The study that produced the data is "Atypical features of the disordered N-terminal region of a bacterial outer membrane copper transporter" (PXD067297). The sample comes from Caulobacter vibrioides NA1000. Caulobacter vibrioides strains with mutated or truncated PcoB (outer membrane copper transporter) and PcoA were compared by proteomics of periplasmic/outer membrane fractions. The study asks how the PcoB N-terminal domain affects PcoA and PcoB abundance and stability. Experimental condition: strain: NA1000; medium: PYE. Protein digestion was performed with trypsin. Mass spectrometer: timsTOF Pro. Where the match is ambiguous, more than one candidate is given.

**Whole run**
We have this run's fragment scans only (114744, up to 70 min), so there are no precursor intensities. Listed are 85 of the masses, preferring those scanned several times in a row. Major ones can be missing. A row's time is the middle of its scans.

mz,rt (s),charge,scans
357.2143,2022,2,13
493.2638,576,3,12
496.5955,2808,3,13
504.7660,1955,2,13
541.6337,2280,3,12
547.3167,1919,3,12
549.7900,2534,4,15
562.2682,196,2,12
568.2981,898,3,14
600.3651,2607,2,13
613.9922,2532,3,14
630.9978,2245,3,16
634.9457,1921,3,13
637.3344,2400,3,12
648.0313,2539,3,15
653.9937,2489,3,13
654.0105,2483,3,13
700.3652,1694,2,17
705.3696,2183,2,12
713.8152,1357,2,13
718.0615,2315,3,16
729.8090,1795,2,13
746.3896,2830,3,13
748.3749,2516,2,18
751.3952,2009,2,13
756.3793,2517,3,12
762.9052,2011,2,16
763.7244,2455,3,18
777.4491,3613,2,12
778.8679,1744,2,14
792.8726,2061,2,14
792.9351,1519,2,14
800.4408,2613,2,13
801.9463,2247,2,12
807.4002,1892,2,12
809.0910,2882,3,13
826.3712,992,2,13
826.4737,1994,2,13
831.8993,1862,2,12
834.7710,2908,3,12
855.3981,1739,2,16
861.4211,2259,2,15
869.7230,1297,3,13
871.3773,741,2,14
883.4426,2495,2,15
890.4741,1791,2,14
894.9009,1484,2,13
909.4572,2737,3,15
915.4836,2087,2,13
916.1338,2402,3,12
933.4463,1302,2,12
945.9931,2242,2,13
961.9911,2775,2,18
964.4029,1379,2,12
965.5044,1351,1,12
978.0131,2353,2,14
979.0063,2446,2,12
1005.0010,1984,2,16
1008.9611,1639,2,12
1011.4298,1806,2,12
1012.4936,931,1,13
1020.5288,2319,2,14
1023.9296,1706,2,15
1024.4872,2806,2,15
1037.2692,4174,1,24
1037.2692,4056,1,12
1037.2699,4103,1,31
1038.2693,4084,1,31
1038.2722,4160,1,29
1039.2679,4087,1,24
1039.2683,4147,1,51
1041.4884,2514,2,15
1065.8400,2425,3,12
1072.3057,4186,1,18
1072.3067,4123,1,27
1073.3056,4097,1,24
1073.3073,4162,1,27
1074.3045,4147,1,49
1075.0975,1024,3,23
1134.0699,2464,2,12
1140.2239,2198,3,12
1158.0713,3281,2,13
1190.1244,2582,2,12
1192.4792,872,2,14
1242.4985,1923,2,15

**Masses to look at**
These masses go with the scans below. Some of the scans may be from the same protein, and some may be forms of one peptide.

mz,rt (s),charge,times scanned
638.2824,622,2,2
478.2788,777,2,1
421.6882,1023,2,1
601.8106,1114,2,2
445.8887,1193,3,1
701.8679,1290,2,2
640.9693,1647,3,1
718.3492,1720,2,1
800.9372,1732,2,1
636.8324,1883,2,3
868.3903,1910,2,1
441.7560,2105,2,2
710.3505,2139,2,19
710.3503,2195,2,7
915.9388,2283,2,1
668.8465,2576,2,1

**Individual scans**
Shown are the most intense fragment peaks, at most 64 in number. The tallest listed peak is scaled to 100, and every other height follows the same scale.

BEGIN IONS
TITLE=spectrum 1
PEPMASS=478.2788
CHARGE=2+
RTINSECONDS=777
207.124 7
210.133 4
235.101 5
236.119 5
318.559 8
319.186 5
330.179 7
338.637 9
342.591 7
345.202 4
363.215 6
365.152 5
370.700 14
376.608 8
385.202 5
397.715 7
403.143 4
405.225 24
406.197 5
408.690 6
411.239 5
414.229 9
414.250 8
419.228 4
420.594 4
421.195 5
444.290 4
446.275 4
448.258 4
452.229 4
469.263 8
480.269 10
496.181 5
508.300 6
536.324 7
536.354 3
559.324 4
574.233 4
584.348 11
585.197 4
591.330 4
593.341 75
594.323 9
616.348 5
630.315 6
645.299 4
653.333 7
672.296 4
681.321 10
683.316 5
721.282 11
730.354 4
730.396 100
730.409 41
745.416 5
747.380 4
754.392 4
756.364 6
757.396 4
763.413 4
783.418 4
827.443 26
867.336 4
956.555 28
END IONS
Peptide matches:
#1 KPHGFLTR [fairly high, 90%]
Assignments: 345.202 [b3-H2O] | 363.215 [b3] | 405.225 [y7-H2O²⁺] | 414.229 [y7²⁺] | 419.228 [int. GFLT] | 469.263 [prec-H2O²⁺] | 536.324 [y4] | 593.341 [y5] | 730.396 [y6] | 763.413 [b7-H2O] | 827.443 [y7]

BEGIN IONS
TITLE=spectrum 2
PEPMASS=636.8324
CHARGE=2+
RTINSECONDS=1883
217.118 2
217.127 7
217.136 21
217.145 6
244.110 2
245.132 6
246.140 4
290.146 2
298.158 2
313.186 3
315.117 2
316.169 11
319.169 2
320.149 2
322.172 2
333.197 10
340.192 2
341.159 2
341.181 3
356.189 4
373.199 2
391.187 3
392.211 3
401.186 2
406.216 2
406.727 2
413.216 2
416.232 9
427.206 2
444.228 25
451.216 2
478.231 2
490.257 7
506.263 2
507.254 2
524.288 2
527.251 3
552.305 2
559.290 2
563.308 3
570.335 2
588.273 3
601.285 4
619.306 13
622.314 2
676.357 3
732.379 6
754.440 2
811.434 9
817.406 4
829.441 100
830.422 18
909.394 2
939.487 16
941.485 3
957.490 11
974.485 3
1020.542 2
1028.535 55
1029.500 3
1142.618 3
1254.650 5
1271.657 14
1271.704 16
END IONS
Peptide matches:
#1 MIAQPLEVTDR [high, 99%]
Assignments: 217.136 [a2] | 245.132 [b2] | 290.146 [y2] | 298.158 [b3-H2O] | 313.186 [int. IAQ] | 316.169 [b3] | 391.187 [y3] | 406.216 [y7-H2O²⁺] | 416.232 [a4] | 427.206 [b4-NH3] | 444.228 [b4] | 490.257 [y4] | 506.263 [y9-NH3²⁺] | 601.285 [y5-H2O] | 619.306 [y5] | 732.379 [y6] | 811.434 [y7-H2O] | 829.441 [y7] | 939.487 [y8-H2O] | 957.490 [y8] | 1028.535 [y9]

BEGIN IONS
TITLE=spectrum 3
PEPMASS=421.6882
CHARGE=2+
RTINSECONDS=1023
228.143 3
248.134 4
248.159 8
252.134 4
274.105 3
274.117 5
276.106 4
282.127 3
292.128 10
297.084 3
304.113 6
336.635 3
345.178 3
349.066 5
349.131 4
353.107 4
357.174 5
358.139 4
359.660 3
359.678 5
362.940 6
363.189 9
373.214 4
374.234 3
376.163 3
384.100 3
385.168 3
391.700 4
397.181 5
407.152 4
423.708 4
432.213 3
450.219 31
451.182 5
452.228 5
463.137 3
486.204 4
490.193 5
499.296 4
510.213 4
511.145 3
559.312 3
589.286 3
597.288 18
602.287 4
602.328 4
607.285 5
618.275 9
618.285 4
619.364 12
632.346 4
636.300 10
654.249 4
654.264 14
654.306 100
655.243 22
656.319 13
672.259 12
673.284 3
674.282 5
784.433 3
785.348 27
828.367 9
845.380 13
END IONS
Peptide matches:
#1 GMGFSDTK [high, 99%]
Assignments: 248.159 [y2] | 274.117 [int. GFS-H2O] | 292.128 [int. GFS] | 304.113 [int. SDT] | 345.178 [y3-H2O] | 363.189 [y3] | 407.152 [int. GFSD] | 432.213 [y4-H2O] | 450.219 [y4] | 451.182 [int. FSDT] | 597.288 [y5] | 636.300 [y6-H2O] | 654.306 [y6] | 785.348 [y7]

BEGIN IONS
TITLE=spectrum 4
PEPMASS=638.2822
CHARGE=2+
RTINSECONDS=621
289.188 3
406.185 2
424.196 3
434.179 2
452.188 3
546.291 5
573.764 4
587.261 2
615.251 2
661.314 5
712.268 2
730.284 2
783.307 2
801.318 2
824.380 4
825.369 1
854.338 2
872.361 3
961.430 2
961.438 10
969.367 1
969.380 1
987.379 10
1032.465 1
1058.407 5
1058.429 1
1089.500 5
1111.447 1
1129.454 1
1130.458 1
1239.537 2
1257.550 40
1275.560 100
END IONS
Peptide matches:
#1 EGGAHYDAADAAK [high, 99%]
Assignments: 289.188 [y3] | 424.196 [a5] | 434.179 [b5-H2O] | 452.188 [b5] | 546.291 [y6] | 573.764 [y12²⁺] | 587.261 [a6] | 615.251 [b6] | 661.314 [y7] | 712.268 [b7-H2O] | 730.284 [b7] | 783.307 [b8-H2O] | 801.318 [b8] | 824.380 [y8] | 854.338 [b9-H2O] | 872.361 [b9] | 961.438 [y9] | 969.367 [b10-H2O] | 987.379 [b10] | 1032.465 [y10] | 1058.407 [b11] | 1089.500 [y11] | 1111.447 [b12-H2O] | 1129.454 [b12] | 1275.560 [prec]

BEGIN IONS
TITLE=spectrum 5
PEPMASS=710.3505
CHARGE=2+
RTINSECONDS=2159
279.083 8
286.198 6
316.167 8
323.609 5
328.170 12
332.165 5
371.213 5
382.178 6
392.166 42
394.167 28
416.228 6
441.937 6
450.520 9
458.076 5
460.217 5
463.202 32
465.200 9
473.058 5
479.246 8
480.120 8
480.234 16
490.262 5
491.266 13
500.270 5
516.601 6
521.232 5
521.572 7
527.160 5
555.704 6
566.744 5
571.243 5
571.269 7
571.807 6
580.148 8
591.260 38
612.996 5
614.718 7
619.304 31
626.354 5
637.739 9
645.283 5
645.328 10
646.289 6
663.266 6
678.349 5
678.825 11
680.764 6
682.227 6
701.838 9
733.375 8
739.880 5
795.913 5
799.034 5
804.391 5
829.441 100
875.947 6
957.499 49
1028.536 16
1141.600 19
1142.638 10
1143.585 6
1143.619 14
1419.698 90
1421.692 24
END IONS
Compared with scan 2, this peptide measures about 147.04 Da heavier. The peaks in common include scan 2's y4, y5, y7, y8 and y9. Moved by the same mass: scan 2's b2 to 392.166 (b3 here), b3 to 463.202 (b4 here), b4 to 591.260 (b5 here).
Peptide matches:
#1 M(ox)MIAQPLEVTDR [medium, 65%]
#2 MM(ox)IAQPLEVTDR [very low, 30%]
The doubt is over which residue is modified.
Assignments (top candidate): 279.083 [b2] | 316.167 [int. MIA] | 328.170 [b3-CH4SO] | 392.166 [b3] | 463.202 [b4] | 479.246 [y8²⁺] | 490.262 [y4] | 591.260 [b5] | 619.304 [y5] | 678.349 [prec-CH4SO²⁺] | 701.838 [prec-NH3²⁺] | 829.441 [y7] | 957.499 [y8] | 1028.536 [y9] | 1419.698 [prec]

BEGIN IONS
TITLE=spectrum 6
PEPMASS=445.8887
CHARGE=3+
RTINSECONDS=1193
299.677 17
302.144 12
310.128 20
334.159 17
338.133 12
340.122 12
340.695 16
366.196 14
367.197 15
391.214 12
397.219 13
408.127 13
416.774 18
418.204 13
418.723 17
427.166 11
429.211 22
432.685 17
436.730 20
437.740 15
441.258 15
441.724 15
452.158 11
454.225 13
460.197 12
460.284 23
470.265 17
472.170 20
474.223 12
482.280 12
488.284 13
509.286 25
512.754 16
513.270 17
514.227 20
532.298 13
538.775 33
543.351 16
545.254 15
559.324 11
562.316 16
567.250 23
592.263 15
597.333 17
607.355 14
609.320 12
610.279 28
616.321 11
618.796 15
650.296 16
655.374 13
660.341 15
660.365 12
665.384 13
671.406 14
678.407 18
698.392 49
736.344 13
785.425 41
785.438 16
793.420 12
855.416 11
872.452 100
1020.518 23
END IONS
Peptide matches:
#1 VC(cam)GFSSTHTALR [high, 99%]
Assignments: 340.695 [y6-H2O²⁺] | 436.730 [y8²⁺] | 452.158 [int. C(cam)GFS] | 460.284 [y4] | 538.775 [y10²⁺] | 610.279 [y11-NH3²⁺] | 618.796 [y11²⁺] | 698.392 [y6] | 785.425 [y7] | 855.416 [y8-NH3] | 872.452 [y8]

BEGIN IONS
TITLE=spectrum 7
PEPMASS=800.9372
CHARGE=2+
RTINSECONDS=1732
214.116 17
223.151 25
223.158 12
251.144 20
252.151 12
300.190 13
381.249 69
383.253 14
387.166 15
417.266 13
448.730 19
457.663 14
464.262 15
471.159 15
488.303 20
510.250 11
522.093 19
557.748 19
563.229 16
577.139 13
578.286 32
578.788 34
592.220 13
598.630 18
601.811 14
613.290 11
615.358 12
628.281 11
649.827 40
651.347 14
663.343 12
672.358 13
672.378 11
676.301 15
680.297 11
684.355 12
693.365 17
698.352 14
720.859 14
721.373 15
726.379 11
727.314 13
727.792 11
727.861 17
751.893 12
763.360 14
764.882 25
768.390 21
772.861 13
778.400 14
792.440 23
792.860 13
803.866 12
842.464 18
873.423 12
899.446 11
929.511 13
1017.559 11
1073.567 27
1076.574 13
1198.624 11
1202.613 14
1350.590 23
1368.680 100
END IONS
Peptide matches:
#1 VVTVEGSGLSGQAGAIR [medium, 80%]
Assignments: 300.190 [b3] | 381.249 [b4-H2O] | 601.811 [y13²⁺] | 615.358 [y6] | 651.347 [y14²⁺] | 672.358 [b7] | 672.378 [y7] | 842.464 [b9] | 1073.567 [y12] | 1202.613 [y13]

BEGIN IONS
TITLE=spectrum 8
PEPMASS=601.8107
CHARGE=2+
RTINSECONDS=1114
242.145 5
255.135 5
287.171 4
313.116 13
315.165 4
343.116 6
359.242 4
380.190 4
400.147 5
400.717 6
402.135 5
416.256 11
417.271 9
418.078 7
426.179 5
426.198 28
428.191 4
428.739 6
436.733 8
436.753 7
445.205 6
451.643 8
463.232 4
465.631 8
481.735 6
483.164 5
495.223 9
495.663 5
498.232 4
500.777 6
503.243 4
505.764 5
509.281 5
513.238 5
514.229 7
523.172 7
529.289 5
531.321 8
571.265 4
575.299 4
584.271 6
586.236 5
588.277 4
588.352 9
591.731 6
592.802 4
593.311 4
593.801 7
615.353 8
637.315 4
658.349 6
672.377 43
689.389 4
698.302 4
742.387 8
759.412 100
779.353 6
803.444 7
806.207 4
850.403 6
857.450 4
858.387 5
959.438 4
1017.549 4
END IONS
Peptide matches:
#1 EGSGLSGQAGAIR [high, 99%]
Assignments: 313.116 [b4-H2O] | 315.165 [int. GSGL] | 359.242 [y3] | 416.256 [y4] | 426.198 [b5-H2O] | 436.753 [y9²⁺] | 513.238 [b6-H2O] | 592.802 [prec-H2O²⁺] | 615.353 [y6] | 672.377 [y7] | 698.302 [b8-H2O] | 742.387 [y8-NH3] | 759.412 [y8]

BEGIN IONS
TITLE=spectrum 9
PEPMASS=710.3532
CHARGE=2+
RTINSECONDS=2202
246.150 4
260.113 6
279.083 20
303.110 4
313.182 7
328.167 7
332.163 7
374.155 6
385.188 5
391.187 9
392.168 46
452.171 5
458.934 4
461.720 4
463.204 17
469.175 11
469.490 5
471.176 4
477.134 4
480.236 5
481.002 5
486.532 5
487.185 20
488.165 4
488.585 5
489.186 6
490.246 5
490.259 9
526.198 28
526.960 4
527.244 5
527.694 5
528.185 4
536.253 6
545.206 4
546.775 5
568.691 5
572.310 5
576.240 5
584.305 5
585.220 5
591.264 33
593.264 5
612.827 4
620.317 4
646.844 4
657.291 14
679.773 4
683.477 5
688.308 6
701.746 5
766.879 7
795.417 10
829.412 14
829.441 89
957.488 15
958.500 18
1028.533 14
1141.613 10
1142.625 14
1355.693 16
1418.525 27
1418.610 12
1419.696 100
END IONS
Against scan 2, the neutral mass is about 147.04 Da heavier. The peaks in common include that scan's y3, y4, y7, y8 and y9. Shifted by that mass: scan 2's b2 to 392.168 (b3 here), b3 to 463.204 (b4 here), b4 to 591.264 (b5 here).
Peptide matches:
#1 M(ox)MIAQPLEVTDR [medium, 75%]
#2 MM(ox)IAQPLEVTDR [very low, 25%]
The doubt is over which residue is modified.
Assignments (top candidate): 279.083 [b2] | 328.167 [b3-CH4SO] | 374.155 [b3-H2O] | 391.187 [y3] | 392.168 [b3] | 463.204 [b4] | 490.259 [y4] | 591.264 [b5] | 688.308 [b6] | 829.441 [y7] | 957.488 [y8] | 1028.533 [y9] | 1141.613 [y10] | 1142.625 [y10 iso1] | 1419.696 [prec]

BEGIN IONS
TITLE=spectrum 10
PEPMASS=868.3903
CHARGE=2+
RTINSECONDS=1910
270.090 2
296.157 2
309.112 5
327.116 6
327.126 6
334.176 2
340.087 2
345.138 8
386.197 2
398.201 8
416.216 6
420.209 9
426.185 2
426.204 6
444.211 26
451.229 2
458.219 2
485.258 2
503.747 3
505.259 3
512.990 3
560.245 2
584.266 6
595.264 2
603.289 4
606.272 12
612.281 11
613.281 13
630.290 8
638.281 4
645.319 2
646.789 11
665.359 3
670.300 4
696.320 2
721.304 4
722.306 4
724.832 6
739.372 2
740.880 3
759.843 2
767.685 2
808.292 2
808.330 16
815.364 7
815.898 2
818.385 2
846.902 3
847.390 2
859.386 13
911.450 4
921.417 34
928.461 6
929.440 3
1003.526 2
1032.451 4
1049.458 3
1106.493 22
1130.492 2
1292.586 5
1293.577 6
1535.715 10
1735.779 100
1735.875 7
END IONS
Peptide matches:
#1 EASGVWGQLSDGESEGK [high, 99%]
Assignments: 327.126 [b4-H2O] | 345.138 [b4] | 416.216 [a5] | 420.209 [y4] | 426.204 [b5-H2O] | 444.211 [b5] | 606.272 [y6] | 612.281 [b6-H2O] | 630.290 [b6] | 638.281 [y12-NH3²⁺] | 646.789 [y12²⁺] | 696.320 [y13²⁺] | 721.304 [y7] | 724.832 [y14²⁺] | 759.843 [y15-NH3²⁺] | 808.330 [y8] | 815.364 [b8] | 859.386 [prec-H2O²⁺] | 921.417 [y9] | 928.461 [b9] | 1032.451 [y10-NH3] | 1049.458 [y10] | 1106.493 [y11] | 1130.492 [b11] | 1292.586 [y12] | 1535.715 [y15] | 1735.779 [prec]

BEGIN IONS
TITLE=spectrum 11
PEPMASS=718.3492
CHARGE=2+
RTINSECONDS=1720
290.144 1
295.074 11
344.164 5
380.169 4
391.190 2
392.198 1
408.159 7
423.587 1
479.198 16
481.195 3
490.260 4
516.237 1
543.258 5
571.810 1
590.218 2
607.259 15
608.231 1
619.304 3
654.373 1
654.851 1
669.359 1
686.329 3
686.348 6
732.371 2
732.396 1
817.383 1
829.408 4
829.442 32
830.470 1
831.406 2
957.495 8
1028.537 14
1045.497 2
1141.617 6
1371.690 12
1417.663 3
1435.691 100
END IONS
Relative to scan 2, this peptide measures about 163.03 Da heavier. The peaks in common include scan 2's y2, y3, y4, y5, y6, y7, y8 and y9. Shifted by that mass: scan 2's b2 to 408.159 (b3 here), b3 to 479.198 (b4 here), b4 to 607.259 (b5 here).
Peptide matches:
#1 M(ox)M(ox)IAQPLEVTDR [high, 99%]
Assignments: 290.144 [y2] | 295.074 [b2] | 344.164 [b3-CH4SO] | 380.169 [a3] | 391.190 [y3] | 408.159 [b3] | 479.198 [b4] | 490.260 [y4] | 543.258 [b5-CH4SO] | 607.259 [b5] | 619.304 [y5] | 686.348 [prec-CH4SO²⁺] | 732.396 [y6] | 817.383 [b7] | 829.442 [y7] | 957.495 [y8] | 1028.537 [y9] | 1045.497 [b9] | 1141.617 [y10] | 1435.691 [prec]

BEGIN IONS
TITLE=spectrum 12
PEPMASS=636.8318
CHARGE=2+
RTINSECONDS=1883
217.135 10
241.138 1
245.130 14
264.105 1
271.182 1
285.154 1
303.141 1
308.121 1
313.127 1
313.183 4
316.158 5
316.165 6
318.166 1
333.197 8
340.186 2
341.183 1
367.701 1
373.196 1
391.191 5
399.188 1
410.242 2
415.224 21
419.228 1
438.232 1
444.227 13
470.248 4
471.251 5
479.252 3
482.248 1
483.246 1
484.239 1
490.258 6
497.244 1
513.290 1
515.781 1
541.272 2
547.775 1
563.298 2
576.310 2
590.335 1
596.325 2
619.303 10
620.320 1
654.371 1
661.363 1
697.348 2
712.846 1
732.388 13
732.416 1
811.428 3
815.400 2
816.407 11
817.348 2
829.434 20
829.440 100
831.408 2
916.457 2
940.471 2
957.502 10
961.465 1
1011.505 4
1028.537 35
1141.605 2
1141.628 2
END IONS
Same precursor as scan 2 and at about the same time. Shared peaks include that scan's b4, y3, y4, y5, y6, y7, y8 and y9.
Peptide matches:
#1 MIAQPLEVTDR [high, 99%]
Assignments: 217.135 [a2] | 245.130 [b2] | 316.165 [b3] | 340.186 [int. PLE] | 391.191 [y3] | 410.242 [int. IAQP] | 415.224 [y7²⁺] | 444.227 [b4] | 470.248 [y8-H2O²⁺] | 479.252 [y8²⁺] | 490.258 [y4] | 541.272 [b5] | 619.303 [y5] | 654.371 [b6] | 732.388 [y6] | 811.428 [y7-H2O] | 829.440 [y7] | 940.471 [y8-NH3] | 957.502 [y8] | 1011.505 [y9-NH3] | 1028.537 [y9] | 1141.628 [y10]

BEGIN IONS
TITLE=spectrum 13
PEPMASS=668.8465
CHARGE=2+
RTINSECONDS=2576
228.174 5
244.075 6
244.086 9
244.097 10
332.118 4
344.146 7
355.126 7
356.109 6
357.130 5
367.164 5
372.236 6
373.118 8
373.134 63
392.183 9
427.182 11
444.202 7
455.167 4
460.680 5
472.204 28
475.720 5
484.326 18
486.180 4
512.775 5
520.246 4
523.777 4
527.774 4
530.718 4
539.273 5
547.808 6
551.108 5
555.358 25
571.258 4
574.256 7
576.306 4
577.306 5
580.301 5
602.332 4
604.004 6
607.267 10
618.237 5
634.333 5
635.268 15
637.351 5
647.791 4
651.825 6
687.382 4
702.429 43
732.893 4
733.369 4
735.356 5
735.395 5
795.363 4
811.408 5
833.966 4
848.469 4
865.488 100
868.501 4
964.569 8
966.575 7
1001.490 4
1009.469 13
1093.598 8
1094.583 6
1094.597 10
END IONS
Peptide matches:
#1 DQEVYFARPVL [high, 99%]
Assignments: 244.097 [b2] | 355.126 [b3-H2O] | 356.109 [b3-NH3] | 373.134 [b3] | 392.183 [int. EVY] | 472.204 [b4] | 484.326 [y4] | 555.358 [y5] | 602.332 [y10-H2O²⁺] | 607.267 [a5] | 618.237 [b5-NH3] | 635.268 [b5] | 702.429 [y6] | 848.469 [y7-NH3] | 865.488 [y7] | 964.569 [y8] | 1009.469 [b8] | 1093.598 [y9] | 1094.597 [y9 iso1]

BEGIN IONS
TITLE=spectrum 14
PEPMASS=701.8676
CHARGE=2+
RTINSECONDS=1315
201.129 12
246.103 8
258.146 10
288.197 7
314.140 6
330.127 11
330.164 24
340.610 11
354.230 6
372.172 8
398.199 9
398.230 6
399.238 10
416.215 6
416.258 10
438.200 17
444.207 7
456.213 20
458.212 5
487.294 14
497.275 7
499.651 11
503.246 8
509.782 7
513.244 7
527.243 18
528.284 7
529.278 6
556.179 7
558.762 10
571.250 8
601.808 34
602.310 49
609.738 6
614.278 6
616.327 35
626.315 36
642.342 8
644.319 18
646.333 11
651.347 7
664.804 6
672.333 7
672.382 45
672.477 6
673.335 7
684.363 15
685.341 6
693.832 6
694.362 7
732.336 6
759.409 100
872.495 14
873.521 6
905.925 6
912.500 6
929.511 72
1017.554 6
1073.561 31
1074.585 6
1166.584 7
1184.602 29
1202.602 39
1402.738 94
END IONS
Compared with scan 8, the neutral mass is about 200.11 Da heavier. The peaks in common include scan 8's y4, y7 and y8.
Peptide matches:
#1 TVEGSGLSGQAGAIR [high, 99%]
Assignments: 258.146 [int. SGL] | 288.197 [y2] | 330.164 [b3] | 399.238 [y4-NH3] | 416.258 [y4] | 456.213 [b5-H2O] | 487.294 [y5] | 528.284 [y12-H2O²⁺] | 601.808 [y13²⁺] | 602.310 [y13²⁺ iso1] | 616.327 [a7] | 626.315 [b7-H2O] | 642.342 [y14-H2O²⁺] | 644.319 [b7] | 651.347 [y14²⁺] | 672.382 [y7] | 759.409 [y8] | 872.495 [y9] | 912.500 [y10-NH3] | 929.511 [y10] | 1073.561 [y12] | 1184.602 [y13-H2O] | 1202.602 [y13]

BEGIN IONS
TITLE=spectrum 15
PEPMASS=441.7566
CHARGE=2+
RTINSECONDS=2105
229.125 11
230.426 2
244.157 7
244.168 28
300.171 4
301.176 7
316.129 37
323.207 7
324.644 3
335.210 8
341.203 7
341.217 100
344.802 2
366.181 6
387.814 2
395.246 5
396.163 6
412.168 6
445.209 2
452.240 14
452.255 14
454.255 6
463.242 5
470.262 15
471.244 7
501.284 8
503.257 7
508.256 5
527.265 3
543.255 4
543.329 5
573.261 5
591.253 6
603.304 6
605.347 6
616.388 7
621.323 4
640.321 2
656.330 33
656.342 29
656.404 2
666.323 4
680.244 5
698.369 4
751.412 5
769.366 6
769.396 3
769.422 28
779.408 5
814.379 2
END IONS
Peptide matches:
#1 LLWEPPK [high, 99%]
Assignments: 244.168 [y2] | 300.171 [int. LW] | 316.129 [int. WE] | 323.207 [y3-H2O] | 341.217 [y3] | 395.246 [b3-H2O] | 452.255 [y4-H2O] | 470.262 [y4] | 656.342 [y5] | 751.412 [y6-H2O] | 769.422 [y6]

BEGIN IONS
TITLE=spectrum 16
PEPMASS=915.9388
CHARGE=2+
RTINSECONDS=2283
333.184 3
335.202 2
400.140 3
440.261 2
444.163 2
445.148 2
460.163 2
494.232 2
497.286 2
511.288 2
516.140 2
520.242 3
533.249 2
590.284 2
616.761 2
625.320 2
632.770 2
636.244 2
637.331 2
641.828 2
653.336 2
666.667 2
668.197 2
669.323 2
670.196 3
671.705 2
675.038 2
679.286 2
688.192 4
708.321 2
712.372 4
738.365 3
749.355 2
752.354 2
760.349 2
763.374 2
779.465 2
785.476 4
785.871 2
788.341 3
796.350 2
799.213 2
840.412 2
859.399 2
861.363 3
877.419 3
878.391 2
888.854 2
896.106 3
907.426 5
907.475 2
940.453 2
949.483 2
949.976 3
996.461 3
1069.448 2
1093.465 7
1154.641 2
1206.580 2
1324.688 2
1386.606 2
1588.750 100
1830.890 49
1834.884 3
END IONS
Peptide matches:
#1 IEPGIDITDQSEAEWK [fairly high, 90%]
Assignments: 625.320 [b6] | 749.355 [y6] | 785.871 [y14-H2O²⁺] | 859.399 [y15²⁺] | 877.419 [y7] | 907.426 [prec-NH3²⁺] | 1093.465 [y9] | 1206.580 [y10] | 1588.750 [y14] | 1830.890 [prec]

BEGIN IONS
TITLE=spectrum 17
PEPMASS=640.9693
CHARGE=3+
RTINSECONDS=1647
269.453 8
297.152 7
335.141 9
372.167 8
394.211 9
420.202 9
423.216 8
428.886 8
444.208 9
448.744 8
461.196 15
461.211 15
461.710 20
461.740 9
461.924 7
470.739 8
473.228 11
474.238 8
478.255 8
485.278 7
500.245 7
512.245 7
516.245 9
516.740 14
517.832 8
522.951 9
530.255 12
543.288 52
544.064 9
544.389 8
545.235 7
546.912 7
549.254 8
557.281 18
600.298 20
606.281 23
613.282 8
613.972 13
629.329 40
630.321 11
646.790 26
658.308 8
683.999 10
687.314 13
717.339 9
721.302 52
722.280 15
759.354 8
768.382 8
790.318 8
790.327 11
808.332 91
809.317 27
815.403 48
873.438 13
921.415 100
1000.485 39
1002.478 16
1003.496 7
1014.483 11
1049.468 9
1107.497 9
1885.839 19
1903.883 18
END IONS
Relative to scan 10, the neutral mass is about 185.12 Da heavier. Shared peaks include scan 10's y4, y6, y7, y8, y9, y10 and y12²⁺. Shifted by that mass: scan 10's b4 to 530.255 (b6 here), b5 to 629.329 (b7 here), b6 to 815.403 (b8 here), b8 to 1000.485 (b10 here).
Peptide matches:
#1 GKEASGVWGQLSDGESEGK [high, 99%]
Assignments: 297.152 [b3-H2O] | 372.167 [int. WGQ] | 420.202 [y4] | 444.208 [int. QLSD] | 461.211 [y9²⁺] | 473.228 [b5] | 512.245 [b6-H2O] | 516.245 [y10-H2O²⁺] | 530.255 [b6] | 545.235 [y11-NH3²⁺] | 549.254 [y5] | 557.281 [b11²⁺] | 606.281 [y6] | 629.329 [b7] | 646.790 [y12²⁺] | 658.308 [b13²⁺] | 687.314 [y13-H2O²⁺] | 721.302 [y7] | 759.354 [y15-H2O²⁺] | 790.318 [y8-H2O] | 808.332 [y8] | 815.403 [b8] | 921.415 [y9] | 1000.485 [b10] | 1049.468 [y10]

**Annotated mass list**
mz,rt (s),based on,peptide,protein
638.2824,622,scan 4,EGGAHYDAADAAK,Carboxymethylenebutenolidase (A0A0H3CEA0)
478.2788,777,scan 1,KPHGFLTR,rpsI
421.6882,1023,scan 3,GMGFSDTK,DUF3052 domain-containing protein (A0A0H3CB58)
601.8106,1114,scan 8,EGSGLSGQAGAIR,rpsI
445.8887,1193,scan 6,VC(cam)GFSSTHTALR,DUF3052 domain-containing protein (A0A0H3CB58)
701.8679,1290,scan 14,TVEGSGLSGQAGAIR,rpsI
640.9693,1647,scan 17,GKEASGVWGQLSDGESEGK,DUF3052 domain-containing protein (A0A0H3CB58)
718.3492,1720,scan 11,M(ox)M(ox)IAQPLEVTDR,rpsI
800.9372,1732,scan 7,VVTVEGSGLSGQAGAIR (uncertain),"rpsI, if the peptide is right"
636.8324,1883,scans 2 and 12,MIAQPLEVTDR,rpsI
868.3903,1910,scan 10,EASGVWGQLSDGESEGK,DUF3052 domain-containing protein (A0A0H3CB58)
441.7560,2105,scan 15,LLWEPPK,DUF3052 domain-containing protein (A0A0H3CB58)
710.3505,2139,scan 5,M(ox)MIAQPLEVTDR (site uncertain),rpsI
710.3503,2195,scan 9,M(ox)MIAQPLEVTDR (site uncertain),rpsI
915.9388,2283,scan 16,IEPGIDITDQSEAEWK,Carboxymethylenebutenolidase (A0A0H3CEA0)
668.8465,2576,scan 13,DQEVYFARPVL,rpsI

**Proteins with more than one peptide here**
- Scans 1, 2, 5, 8, 9, 11, 12, 13 and 14: 6 peptides of Small ribosomal subunit protein uS9 (rpsI, B8H554). These scans cover residues 61-71, 73-84, 93-107 and 126-133 of its 157 residues. Scan 7 may belong here too.
- Scans 3, 6, 10, 15 and 17: 5 peptides of DUF3052 domain-containing protein (CCNA_02657, A0A0H3CB58). These scans cover residues 2-27 and 172-191 of its 198 residues.
- Scans 4 and 16: 2 peptides of Carboxymethylenebutenolidase (CCNA_03874, A0A0H3CEA0). These scans cover residues 65-80 and 205-217 of its 231 residues.